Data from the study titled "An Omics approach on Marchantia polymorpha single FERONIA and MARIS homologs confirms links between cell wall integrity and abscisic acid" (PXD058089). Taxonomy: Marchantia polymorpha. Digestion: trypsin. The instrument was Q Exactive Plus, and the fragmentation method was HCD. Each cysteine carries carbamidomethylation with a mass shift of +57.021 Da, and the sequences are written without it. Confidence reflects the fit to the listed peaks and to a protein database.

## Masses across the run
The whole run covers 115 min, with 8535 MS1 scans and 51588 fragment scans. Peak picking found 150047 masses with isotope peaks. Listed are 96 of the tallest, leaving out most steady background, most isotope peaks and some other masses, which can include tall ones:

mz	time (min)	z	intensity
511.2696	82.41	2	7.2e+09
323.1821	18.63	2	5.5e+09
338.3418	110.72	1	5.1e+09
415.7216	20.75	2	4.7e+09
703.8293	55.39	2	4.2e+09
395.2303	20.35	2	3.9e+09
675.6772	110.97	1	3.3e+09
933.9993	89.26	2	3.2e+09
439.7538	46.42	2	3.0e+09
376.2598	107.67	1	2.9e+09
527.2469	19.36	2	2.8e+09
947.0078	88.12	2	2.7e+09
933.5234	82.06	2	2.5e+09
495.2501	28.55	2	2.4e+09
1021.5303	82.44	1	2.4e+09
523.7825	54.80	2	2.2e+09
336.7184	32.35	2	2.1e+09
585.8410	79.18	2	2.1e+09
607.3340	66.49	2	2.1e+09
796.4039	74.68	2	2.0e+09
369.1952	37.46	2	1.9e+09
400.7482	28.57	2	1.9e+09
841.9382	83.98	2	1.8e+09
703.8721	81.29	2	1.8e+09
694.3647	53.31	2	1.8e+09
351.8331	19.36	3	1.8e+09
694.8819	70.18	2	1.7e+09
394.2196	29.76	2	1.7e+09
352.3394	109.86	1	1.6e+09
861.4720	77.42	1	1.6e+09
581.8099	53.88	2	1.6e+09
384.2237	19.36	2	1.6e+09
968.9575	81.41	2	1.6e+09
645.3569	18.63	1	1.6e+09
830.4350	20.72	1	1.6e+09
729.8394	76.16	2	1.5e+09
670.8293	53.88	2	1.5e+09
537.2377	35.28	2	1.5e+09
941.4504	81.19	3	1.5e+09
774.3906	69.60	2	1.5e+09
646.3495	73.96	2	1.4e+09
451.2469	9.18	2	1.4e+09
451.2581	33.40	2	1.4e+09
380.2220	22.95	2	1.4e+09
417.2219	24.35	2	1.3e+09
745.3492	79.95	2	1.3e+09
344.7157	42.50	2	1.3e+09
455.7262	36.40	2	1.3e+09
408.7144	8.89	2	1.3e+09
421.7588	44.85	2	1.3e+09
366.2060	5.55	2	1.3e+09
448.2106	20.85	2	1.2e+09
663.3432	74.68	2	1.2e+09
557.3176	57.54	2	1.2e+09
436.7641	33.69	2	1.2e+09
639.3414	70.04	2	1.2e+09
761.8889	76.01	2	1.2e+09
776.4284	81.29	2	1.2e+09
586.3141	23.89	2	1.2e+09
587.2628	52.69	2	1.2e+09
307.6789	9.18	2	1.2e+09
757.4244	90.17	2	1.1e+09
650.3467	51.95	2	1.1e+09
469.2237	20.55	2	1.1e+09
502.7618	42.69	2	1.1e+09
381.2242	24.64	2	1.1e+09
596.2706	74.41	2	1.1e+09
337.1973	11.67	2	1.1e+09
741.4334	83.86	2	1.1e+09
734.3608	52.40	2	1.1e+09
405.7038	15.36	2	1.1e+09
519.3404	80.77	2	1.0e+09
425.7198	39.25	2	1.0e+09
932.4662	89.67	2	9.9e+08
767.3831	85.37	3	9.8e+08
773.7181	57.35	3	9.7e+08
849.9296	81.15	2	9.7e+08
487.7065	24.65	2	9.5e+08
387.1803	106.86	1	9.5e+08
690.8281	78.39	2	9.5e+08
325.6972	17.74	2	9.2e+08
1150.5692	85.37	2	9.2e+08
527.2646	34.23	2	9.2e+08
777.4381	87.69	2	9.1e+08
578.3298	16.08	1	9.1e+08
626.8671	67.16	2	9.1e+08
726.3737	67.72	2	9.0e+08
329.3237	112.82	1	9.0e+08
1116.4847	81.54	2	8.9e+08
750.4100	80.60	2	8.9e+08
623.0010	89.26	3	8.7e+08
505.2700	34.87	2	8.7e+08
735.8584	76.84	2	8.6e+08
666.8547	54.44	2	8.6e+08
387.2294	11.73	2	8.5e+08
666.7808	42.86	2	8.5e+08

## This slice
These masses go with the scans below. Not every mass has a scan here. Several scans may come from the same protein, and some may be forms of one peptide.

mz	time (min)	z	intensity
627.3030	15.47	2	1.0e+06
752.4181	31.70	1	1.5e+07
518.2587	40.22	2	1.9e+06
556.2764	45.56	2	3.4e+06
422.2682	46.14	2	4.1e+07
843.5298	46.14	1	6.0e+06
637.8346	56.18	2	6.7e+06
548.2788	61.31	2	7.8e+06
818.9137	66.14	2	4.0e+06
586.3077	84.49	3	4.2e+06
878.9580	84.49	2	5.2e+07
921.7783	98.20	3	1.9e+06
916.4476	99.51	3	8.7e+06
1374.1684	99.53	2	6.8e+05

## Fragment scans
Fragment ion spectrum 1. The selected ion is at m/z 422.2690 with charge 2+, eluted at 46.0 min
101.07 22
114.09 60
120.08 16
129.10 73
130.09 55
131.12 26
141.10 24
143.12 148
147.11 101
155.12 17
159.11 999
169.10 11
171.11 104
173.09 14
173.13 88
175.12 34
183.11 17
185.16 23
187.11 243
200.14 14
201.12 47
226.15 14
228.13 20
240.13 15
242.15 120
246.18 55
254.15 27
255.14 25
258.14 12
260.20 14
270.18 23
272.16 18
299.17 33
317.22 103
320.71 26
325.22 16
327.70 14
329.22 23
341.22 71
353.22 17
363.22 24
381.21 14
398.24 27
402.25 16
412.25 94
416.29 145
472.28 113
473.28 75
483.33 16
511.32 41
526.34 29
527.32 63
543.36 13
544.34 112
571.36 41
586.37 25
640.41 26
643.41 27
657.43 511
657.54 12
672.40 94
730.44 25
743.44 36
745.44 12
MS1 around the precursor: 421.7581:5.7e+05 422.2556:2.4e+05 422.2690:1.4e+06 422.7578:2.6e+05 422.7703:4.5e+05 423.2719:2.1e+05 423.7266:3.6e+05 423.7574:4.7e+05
Peptide candidates:
- SVLQVAVK - 99%
From: Beta-adaptin-like protein (AXG93_1200s1350, A0A176WKW5)
Fragment annotation: 101.07 immonium Q, 129.10 y1-H2O, 130.09 y1-NH3, 143.12 int. VA-CO, 147.11 y1, 159.11 a2, 169.10 b2-H2O, 171.11 int. VA, 187.11 b2, 200.14 int. QV-CO, 228.13 int. QV, 242.15 int. LQ, 246.18 y2, 270.18 int. VAV, 299.17 int. QVA, 317.22 y3, 320.71 y6-NH3 2+, 329.22 y6 2+, 341.22 int. VLQ, 398.24 int. QVAV, 412.25 int. LQVA, 416.29 y4, 527.32 b5, 544.34 y5, 657.43 y6

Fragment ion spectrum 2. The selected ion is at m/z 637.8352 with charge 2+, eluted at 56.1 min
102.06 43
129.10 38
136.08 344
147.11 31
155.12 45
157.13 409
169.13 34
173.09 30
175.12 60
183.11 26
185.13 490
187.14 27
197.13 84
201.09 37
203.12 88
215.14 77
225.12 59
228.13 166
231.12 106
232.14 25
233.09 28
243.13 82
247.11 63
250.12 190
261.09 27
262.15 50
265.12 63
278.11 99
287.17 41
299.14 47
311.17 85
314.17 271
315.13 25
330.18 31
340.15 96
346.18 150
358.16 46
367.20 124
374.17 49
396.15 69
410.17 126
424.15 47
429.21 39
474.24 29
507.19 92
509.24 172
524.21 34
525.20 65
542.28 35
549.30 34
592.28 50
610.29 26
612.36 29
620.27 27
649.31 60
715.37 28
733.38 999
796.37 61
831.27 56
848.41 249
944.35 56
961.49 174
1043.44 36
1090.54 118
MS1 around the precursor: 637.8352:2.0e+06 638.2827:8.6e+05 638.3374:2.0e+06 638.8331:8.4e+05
Peptide candidates:
- ALELDPSSTSVR - 99%
From: SGTA homodimerisation domain-containing protein (AXG93_4201s1490, A0A176WB28)
Fragment annotation: 102.06 immonium E, 157.13 a2, 175.12 y1, 185.13 b2, 215.14 int. LE-CO, 225.12 int. LE-H2O, 243.13 int. LE, 314.17 b3, 340.15 int. ELD-H2O, 358.16 int. ELD, 367.20 y7 2+, 542.28 b5, 549.30 y5, 715.37 y7-H2O, 733.38 y7, 848.41 y8, 961.49 y9, 1090.54 y10

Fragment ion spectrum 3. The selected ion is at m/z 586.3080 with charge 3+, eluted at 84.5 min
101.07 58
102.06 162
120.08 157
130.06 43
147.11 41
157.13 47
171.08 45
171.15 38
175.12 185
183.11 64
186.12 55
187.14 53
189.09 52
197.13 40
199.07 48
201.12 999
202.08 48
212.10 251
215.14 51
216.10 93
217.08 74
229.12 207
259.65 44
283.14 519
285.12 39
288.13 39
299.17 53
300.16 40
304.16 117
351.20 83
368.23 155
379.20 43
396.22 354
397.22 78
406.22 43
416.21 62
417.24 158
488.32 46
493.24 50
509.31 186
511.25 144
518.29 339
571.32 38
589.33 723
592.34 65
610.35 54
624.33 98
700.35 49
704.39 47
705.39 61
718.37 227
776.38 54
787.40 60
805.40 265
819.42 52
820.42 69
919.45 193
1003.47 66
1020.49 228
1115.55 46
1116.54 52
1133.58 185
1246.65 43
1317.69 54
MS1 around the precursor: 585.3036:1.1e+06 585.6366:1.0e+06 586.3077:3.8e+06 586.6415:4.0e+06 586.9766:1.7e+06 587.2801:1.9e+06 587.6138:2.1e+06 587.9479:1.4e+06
Peptide candidates:
- DLPNAIITNSEATLER - 99%
From: Beta-adaptin-like protein (AXG93_1200s1350, A0A176WKW5)
Fragment annotation: 102.06 immonium E, 175.12 y1, 187.14 int. IT-CO, 189.09 int. SE-CO, 197.13 int. IT-H2O, 199.07 int. SE-H2O, 201.12 a2, 202.08 int. NS, 212.10 int. PN, 215.14 int. IT, 216.10 int. TN, 217.08 int. SE, 229.12 b2, 259.65 y4 2+, 283.14 int. PNA, 299.17 int. NAI, 304.16 y2, 396.22 int. LPNA, 416.21 int. ITNS, 417.24 y3, 493.24 b5-H2O, 509.31 int. PNAII, 511.25 b5, 518.29 y4, 571.32 y5-H2O, 589.33 y5, 610.35 int. PNAIIT, 624.33 b6, 700.35 y6-H2O, 718.37 y6, 787.40 y7-H2O, 805.40 y7, 919.45 y8, 1003.47 y9-NH3, 1020.49 y9, 1115.55 y10-H2O, 1116.54 y10-NH3, 1133.58 y10, 1246.65 y11, 1317.69 y12

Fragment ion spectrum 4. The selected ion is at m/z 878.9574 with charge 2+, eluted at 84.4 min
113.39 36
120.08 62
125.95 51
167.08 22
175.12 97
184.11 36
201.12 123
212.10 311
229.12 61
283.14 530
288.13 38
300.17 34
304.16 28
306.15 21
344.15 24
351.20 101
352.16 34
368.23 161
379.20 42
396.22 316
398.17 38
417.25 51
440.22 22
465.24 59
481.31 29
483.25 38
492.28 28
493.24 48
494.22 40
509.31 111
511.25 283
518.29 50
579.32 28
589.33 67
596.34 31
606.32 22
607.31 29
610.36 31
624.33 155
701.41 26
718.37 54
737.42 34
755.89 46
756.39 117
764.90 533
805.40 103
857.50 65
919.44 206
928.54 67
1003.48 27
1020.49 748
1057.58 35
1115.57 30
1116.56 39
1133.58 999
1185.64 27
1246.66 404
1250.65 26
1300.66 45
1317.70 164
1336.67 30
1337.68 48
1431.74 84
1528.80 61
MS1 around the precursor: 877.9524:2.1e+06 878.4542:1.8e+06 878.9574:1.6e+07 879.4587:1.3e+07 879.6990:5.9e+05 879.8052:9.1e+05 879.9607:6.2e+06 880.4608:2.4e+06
Same neutral mass as scan 3, in a different charge state and at about the same time. The peaks in common include that scan's y5, y6, y7, y8, y9, y10, y11 and y12.
Peptide candidates:
- DLPNAIITNSEATLER - 99%
From: Beta-adaptin-like protein (AXG93_1200s1350, A0A176WKW5)
Fragment annotation: 175.12 y1, 184.11 int. PN-CO, 201.12 a2, 212.10 int. PN, 229.12 b2, 283.14 int. PNA, 304.16 y2, 396.22 int. LPNA, 417.25 y3, 440.22 b4, 483.25 a5, 493.24 b5-H2O, 494.22 b5-NH3, 509.31 int. PNAII, 511.25 b5, 518.29 y4, 589.33 y5, 596.34 a6, 606.32 b6-H2O, 607.31 b6-NH3, 610.36 int. PNAIIT, 624.33 b6, 718.37 y6, 737.42 b7, 755.89 y14-H2O 2+, 756.39 y14-NH3 2+, 764.90 y14 2+, 805.40 y7, 919.44 y8, 1020.49 y9, 1115.57 y10-H2O, 1116.56 y10-NH3, 1133.58 y10, 1246.66 y11, 1300.66 y12-NH3, 1317.70 y12, 1431.74 y13, 1528.80 y14

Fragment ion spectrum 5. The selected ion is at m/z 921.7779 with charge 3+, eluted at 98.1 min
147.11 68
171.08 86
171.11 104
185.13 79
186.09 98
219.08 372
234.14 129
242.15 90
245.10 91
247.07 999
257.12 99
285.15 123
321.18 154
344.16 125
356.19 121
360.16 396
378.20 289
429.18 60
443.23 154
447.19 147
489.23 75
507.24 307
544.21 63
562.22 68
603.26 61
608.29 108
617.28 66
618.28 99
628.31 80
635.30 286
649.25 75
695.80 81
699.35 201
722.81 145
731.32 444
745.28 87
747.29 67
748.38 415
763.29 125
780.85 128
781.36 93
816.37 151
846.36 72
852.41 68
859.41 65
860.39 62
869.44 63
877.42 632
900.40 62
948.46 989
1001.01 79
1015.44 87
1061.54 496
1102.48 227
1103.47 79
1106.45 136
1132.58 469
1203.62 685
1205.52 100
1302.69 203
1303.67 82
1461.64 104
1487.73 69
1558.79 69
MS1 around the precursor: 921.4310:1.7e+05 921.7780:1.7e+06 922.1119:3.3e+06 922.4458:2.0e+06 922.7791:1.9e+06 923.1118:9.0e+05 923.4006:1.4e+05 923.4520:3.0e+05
Peptide candidates:
- DMISDSNPM[Oxidation]VVANAVAALAEIQEGSSK - 99%
From: Beta-adaptin-like protein (AXG93_1200s1350, A0A176WKW5)
Fragment annotation: 147.11 y1, 171.11 int. VA, 185.13 int. AL, 186.09 int. AN, 219.08 a2, 234.14 y2, 242.15 int. IQ, 245.10 int. PM[Oxidation], 247.07 b2, 257.12 int. ANA, 285.15 int. VAN, 321.18 y3, 344.16 int. PM[Oxidation]V, 356.19 int. VANA, 360.16 b3, 378.20 y4, 429.18 b4-H2O, 443.23 int. PM[Oxidation]VV, 447.19 b4, 489.23 y5-H2O, 507.24 y5, 544.21 b5-H2O, 562.22 b5, 617.28 y6-H2O, 618.28 y6-NH3, 628.31 int. PM[Oxidation]VVAN, 635.30 y6, 649.25 b6, 745.28 b7-H2O, 748.38 y7, 763.29 b7, 859.41 y8-H2O, 877.42 y8, 948.46 y9, 1001.01 y20 2+, 1061.54 y10, 1106.45 b10, 1132.58 y11, 1203.62 y12, 1205.52 b11, 1302.69 y13, 1461.64 b14

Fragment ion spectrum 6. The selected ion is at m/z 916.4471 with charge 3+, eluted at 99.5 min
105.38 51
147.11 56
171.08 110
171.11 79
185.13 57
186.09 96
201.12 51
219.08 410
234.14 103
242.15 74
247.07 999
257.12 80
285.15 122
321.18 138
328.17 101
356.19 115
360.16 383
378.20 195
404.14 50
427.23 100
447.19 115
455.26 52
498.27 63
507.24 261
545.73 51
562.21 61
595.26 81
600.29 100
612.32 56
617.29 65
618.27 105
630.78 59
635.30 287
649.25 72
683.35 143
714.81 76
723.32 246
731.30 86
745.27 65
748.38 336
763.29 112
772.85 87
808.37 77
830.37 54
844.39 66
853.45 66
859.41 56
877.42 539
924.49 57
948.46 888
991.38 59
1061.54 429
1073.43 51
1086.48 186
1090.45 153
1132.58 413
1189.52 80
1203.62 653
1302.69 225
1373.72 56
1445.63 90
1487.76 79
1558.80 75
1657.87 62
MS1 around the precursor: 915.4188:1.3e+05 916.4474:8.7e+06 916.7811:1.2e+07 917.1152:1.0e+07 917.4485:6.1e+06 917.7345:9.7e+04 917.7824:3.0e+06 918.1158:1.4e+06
Relative to scan 5, this peptide measures about 15.99 Da lighter. Shared peaks include scan 5's y6, y7, y8, y9, y10, y11, y12 and y13. Shifted by that mass: that scan's b10 to 1090.45, b11 to 1189.52, b14 to 1445.63.
Peptide candidates:
- DMISDSNPMVVANAVAALAEIQEGSSK - 99%
From: Beta-adaptin-like protein (AXG93_1200s1350, A0A176WKW5)
Fragment annotation: 147.11 y1, 171.11 int. VA, 185.13 int. AL, 186.09 int. AN, 201.12 int. IS, 219.08 a2, 234.14 y2, 242.15 int. IQ, 247.07 b2, 257.12 int. ANA, 285.15 int. VAN, 321.18 y3, 328.17 int. PMV, 356.19 int. VANA, 360.16 b3, 378.20 y4, 404.14 int. SDSN, 447.19 b4, 498.27 int. PMVVA, 507.24 y5, 562.21 b5, 612.32 int. PMVVAN, 617.29 y6-H2O, 618.27 y6-NH3, 635.30 y6, 649.25 b6, 745.27 b7-H2O, 748.38 y7, 763.29 b7, 859.41 y8-H2O, 877.42 y8, 948.46 y9, 991.38 b9, 1061.54 y10, 1073.43 b10-NH3, 1090.45 b10, 1132.58 y11, 1189.52 b11, 1203.62 y12, 1302.69 y13, 1373.72 y14, 1445.63 b14, 1487.76 y15, 1558.80 y16, 1657.87 y17

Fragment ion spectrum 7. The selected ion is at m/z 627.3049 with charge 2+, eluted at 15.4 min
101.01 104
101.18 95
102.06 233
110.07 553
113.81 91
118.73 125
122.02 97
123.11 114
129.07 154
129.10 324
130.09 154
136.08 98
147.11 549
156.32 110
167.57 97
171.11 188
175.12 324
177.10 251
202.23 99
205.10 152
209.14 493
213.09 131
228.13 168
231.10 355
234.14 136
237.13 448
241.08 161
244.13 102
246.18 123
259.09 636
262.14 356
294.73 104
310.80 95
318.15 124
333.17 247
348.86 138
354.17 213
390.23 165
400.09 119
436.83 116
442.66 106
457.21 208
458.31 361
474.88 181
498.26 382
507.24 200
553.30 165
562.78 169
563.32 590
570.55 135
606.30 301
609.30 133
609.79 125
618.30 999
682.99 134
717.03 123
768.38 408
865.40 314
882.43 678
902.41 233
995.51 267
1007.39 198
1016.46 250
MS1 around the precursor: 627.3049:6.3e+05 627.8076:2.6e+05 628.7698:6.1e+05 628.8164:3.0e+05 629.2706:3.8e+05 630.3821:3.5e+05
Peptide candidates:
- EELNSQYKDK - 99%
From: Beta-adaptin-like protein (AXG93_1200s1350, A0A176WKW5)
Fragment annotation: 102.06 a1, 129.10 y1-H2O, 130.09 y1-NH3, 136.08 immonium Y, 147.11 y1, 228.13 int. LN, 231.10 a2, 241.08 b2-H2O, 244.13 y2-H2O, 259.09 b2, 262.14 y2, 354.17 b3-H2O, 390.23 y3, 498.26 y8 2+, 553.30 y4, 562.78 y9 2+, 618.30 precursor-H2O 2+, 768.38 y6, 865.40 y7-NH3, 882.43 y7, 995.51 y8

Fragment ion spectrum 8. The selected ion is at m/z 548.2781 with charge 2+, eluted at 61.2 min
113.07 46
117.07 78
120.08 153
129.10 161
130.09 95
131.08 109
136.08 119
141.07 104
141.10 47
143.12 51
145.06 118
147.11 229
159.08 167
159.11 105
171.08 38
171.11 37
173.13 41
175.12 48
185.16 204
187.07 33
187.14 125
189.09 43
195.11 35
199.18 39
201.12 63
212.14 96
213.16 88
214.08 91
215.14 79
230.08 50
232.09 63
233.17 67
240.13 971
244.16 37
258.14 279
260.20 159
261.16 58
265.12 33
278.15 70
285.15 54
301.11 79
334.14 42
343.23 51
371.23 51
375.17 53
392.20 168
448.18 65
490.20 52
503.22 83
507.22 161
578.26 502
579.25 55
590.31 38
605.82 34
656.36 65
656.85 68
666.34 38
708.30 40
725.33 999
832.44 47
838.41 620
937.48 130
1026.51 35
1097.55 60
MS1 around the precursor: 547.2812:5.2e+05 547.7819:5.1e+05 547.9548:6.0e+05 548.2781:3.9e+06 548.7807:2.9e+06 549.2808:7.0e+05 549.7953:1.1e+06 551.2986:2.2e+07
Peptide candidates:
- GTVLFADNMK - 99%
From: catechol O-methyltransferase (AXG93_4486s1130, A0A176WAD1)
Fragment annotation: 120.08 immonium F, 129.10 y1-H2O, 130.09 y1-NH3, 131.08 a2, 141.07 b2-H2O, 147.11 y1, 159.08 b2, 173.13 int. TV-CO, 185.16 int. VL-CO, 187.07 int. AD, 201.12 int. TV, 213.16 int. VL, 230.08 int. DN, 233.17 int. LF-CO, 240.13 b3-H2O, 258.14 b3, 261.16 int. LF, 278.15 y2, 301.11 int. ADN, 334.14 int. FAD, 343.23 a4, 371.23 b4, 375.17 y3-NH3, 392.20 y3, 448.18 int. FADN, 490.20 y4-NH3, 507.22 y4, 578.26 y5, 708.30 y6-NH3, 725.33 y6, 838.41 y7, 937.48 y8

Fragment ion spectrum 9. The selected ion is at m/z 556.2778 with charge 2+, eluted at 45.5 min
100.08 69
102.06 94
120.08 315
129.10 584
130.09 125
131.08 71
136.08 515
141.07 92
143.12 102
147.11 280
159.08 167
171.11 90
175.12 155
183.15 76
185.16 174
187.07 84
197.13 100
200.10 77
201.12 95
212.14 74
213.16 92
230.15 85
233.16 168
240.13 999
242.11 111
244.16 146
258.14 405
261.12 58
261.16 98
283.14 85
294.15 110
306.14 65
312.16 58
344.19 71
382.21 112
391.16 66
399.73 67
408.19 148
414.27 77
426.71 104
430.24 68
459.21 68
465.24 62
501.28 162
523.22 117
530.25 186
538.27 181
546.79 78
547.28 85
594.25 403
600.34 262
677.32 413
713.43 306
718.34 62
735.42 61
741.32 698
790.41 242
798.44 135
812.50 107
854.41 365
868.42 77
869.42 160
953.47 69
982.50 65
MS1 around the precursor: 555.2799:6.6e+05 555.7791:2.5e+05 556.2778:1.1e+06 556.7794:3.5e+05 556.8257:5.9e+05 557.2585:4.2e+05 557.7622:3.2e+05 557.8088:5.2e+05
Relative to scan 8, the neutral mass is about 16.00 Da heavier. Recurring here: that scan's b2, b3 and y1. Moved by the same mass: that scan's y2 to 294.15, y3 to 408.19, y4 to 523.22, y5 to 594.25, y6 to 741.32.
Peptide candidates:
- GTVLFADNM[Oxidation]K - 99%
From: catechol O-methyltransferase (AXG93_4486s1130, A0A176WAD1)
Fragment annotation: 120.08 immonium F, 129.10 y1-H2O, 130.09 y1-NH3, 131.08 a2, 141.07 b2-H2O, 147.11 y1, 159.08 b2, 185.16 int. VL-CO, 187.07 int. AD, 201.12 int. TV, 213.16 int. VL, 230.15 a3, 233.16 int. LF-CO, 240.13 b3-H2O, 258.14 b3, 261.16 int. LF, 294.15 y2, 344.19 y3-CH4SO, 391.16 y3-NH3, 408.19 y3, 523.22 y4, 530.25 y5-CH4SO, 594.25 y5, 677.32 y6-CH4SO, 741.32 y6, 790.41 y7-CH4SO, 854.41 y7, 953.47 y8
Likely co-fragmented peptide: AGATVIVATPGR (2+), giving 175.12 y1, 200.10 b3, 430.24 y4, 501.28 y5, 600.34 y6, 713.43 y7, 812.50 y8

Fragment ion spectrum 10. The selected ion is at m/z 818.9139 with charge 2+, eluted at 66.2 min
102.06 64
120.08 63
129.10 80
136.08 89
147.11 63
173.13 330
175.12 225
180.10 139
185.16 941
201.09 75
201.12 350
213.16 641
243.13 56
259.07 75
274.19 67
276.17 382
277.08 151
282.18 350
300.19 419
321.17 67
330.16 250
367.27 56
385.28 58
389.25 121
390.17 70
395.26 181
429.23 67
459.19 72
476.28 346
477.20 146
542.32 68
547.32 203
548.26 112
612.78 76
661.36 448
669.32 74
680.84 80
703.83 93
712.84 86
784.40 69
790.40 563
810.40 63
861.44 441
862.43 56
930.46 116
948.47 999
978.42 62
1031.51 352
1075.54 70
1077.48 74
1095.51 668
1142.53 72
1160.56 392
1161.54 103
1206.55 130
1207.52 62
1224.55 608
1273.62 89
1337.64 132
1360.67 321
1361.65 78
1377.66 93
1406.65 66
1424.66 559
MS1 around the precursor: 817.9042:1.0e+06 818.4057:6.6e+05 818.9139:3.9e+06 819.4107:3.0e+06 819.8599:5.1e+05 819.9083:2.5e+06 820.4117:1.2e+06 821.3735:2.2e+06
Peptide candidates:
- VISLEM[Oxidation]SAENASITR - 99%
From: catechol O-methyltransferase (AXG93_4486s1130, A0A176WAD1)
Fragment annotation: 102.06 immonium E, 173.13 int. IS-CO, 175.12 y1, 185.16 a2, 201.09 int. AE, 201.12 int. IS, 213.16 b2, 243.13 int. LE, 259.07 int. EM[Oxidation]-H2O, 276.17 y2, 277.08 int. EM[Oxidation], 282.18 b3-H2O, 300.19 b3, 330.16 int. SLE, 389.25 y3, 390.17 int. LEM[Oxidation], 395.26 b4-H2O, 476.28 y4, 477.20 int. SLEM[Oxidation], 542.32 b5, 547.32 y5, 548.26 y10 2+, 612.78 y11 2+, 661.36 y6, 669.32 y12 2+, 680.84 y13-CH4SO 2+, 703.83 y13-H2O 2+, 712.84 y13 2+, 790.40 y7, 810.40 precursor-NH3 2+, 861.44 y8, 930.46 y9-H2O, 948.47 y9, 1031.51 y10-CH4SO, 1095.51 y10, 1160.56 y11-CH4SO, 1161.54 b11, 1206.55 y11-H2O, 1207.52 y11-NH3, 1224.55 y11, 1337.64 y12, 1360.67 y13-CH4SO, 1361.65 b13, 1406.65 y13-H2O, 1424.66 y13

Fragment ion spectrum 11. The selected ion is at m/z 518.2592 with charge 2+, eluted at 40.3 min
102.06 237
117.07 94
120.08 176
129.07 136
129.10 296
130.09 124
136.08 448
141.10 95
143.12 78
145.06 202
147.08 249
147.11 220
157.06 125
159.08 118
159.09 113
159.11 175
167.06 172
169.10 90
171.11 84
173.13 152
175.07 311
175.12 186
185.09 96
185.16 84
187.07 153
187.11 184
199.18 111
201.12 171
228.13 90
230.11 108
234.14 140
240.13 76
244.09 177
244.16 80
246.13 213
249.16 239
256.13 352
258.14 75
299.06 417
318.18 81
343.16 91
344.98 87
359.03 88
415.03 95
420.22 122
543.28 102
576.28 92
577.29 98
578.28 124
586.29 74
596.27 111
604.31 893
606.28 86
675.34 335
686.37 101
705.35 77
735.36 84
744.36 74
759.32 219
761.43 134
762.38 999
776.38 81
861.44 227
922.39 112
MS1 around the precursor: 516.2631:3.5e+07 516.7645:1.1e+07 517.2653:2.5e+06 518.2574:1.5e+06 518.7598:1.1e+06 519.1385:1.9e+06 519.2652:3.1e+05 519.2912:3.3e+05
Peptide candidates:
- SSVSAPSWSK - 99%
From: SGTA homodimerisation domain-containing protein (AXG93_4201s1490, A0A176WB28)
Fragment annotation: 129.10 y1-H2O, 130.09 y1-NH3, 147.08 a2, 147.11 y1, 157.06 b2-H2O, 159.09 immonium W, 175.07 b2, 234.14 y2, 240.13 int. VSA-H2O, 256.13 b3-H2O, 258.14 int. VSA, 343.16 b4-H2O, 420.22 y3, 586.29 y5-H2O, 604.31 y5, 675.34 y6, 744.36 y7-H2O, 762.38 y7, 861.44 y8

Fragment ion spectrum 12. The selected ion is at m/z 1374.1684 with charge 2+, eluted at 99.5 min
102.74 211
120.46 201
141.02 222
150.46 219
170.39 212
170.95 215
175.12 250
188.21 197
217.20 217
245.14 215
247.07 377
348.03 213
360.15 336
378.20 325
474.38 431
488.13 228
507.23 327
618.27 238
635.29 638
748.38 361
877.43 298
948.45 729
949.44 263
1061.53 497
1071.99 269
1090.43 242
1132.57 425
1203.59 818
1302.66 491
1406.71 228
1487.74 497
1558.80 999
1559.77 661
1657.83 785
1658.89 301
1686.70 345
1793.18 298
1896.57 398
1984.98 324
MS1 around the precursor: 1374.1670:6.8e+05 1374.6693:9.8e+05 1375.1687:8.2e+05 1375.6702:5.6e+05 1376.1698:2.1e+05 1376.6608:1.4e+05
The same neutral mass as scan 6, at another charge and at about the same time. Shared peaks include that scan's y8, y9, y10, y11, y12, y13, y15 and y16.
Peptide candidates:
- DMISDSNPMVVANAVAALAEIQEGSSK - 90%
From: Beta-adaptin-like protein (AXG93_1200s1350, A0A176WKW5)
Fragment annotation: 247.07 b2, 360.15 b3, 378.20 y4, 507.23 y5, 618.27 y6-NH3, 635.29 y6, 748.38 y7, 877.43 y8, 948.45 y9, 1061.53 y10, 1090.43 b10, 1132.57 y11, 1203.59 y12, 1302.66 y13, 1487.74 y15, 1558.80 y16, 1657.83 y17, 1984.98 y20

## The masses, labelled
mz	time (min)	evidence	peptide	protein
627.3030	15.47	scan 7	EELNSQYKDK	Beta-adaptin-like protein (A0A176WKW5)
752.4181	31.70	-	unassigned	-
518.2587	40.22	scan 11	SSVSAPSWSK	SGTA homodimerisation domain-containing protein (A0A176WB28)
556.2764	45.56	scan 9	GTVLFADNM[Oxidation]K	catechol O-methyltransferase (A0A176WAD1)
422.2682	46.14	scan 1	SVLQVAVK	Beta-adaptin-like protein (A0A176WKW5)
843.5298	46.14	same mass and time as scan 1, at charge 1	SVLQVAVK	Beta-adaptin-like protein (A0A176WKW5)
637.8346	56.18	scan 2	ALELDPSSTSVR	SGTA homodimerisation domain-containing protein (A0A176WB28)
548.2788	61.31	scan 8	GTVLFADNMK	catechol O-methyltransferase (A0A176WAD1)
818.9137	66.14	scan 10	VISLEM[Oxidation]SAENASITR	catechol O-methyltransferase (A0A176WAD1)
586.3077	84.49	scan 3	DLPNAIITNSEATLER	Beta-adaptin-like protein (A0A176WKW5)
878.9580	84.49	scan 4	DLPNAIITNSEATLER	Beta-adaptin-like protein (A0A176WKW5)
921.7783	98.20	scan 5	DMISDSNPM[Oxidation]VVANAVAALAEIQEGSSK	Beta-adaptin-like protein (A0A176WKW5)
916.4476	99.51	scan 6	DMISDSNPMVVANAVAALAEIQEGSSK	Beta-adaptin-like protein (A0A176WKW5)
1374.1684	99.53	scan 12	DMISDSNPMVVANAVAALAEIQEGSSK	Beta-adaptin-like protein (A0A176WKW5)

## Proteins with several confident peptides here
- Scans 1, 3, 4, 5, 6, 7 and 12: 4 peptides of Beta-adaptin-like protein (AXG93_1200s1350, A0A176WKW5). These scans cover residues 22-31, 169-195, 777-784 and 830-845 of its 916 residues.
- Scans 2 and 11: 2 peptides of SGTA homodimerisation domain-containing protein (AXG93_4201s1490, A0A176WB28). These scans cover residues 154-163 and 268-279 of its 462 residues.
- Scans 8, 9 and 10: 2 peptides of catechol O-methyltransferase (AXG93_4486s1130, A0A176WAD1). These scans cover residues 111-125 and 191-200 of its 244 residues.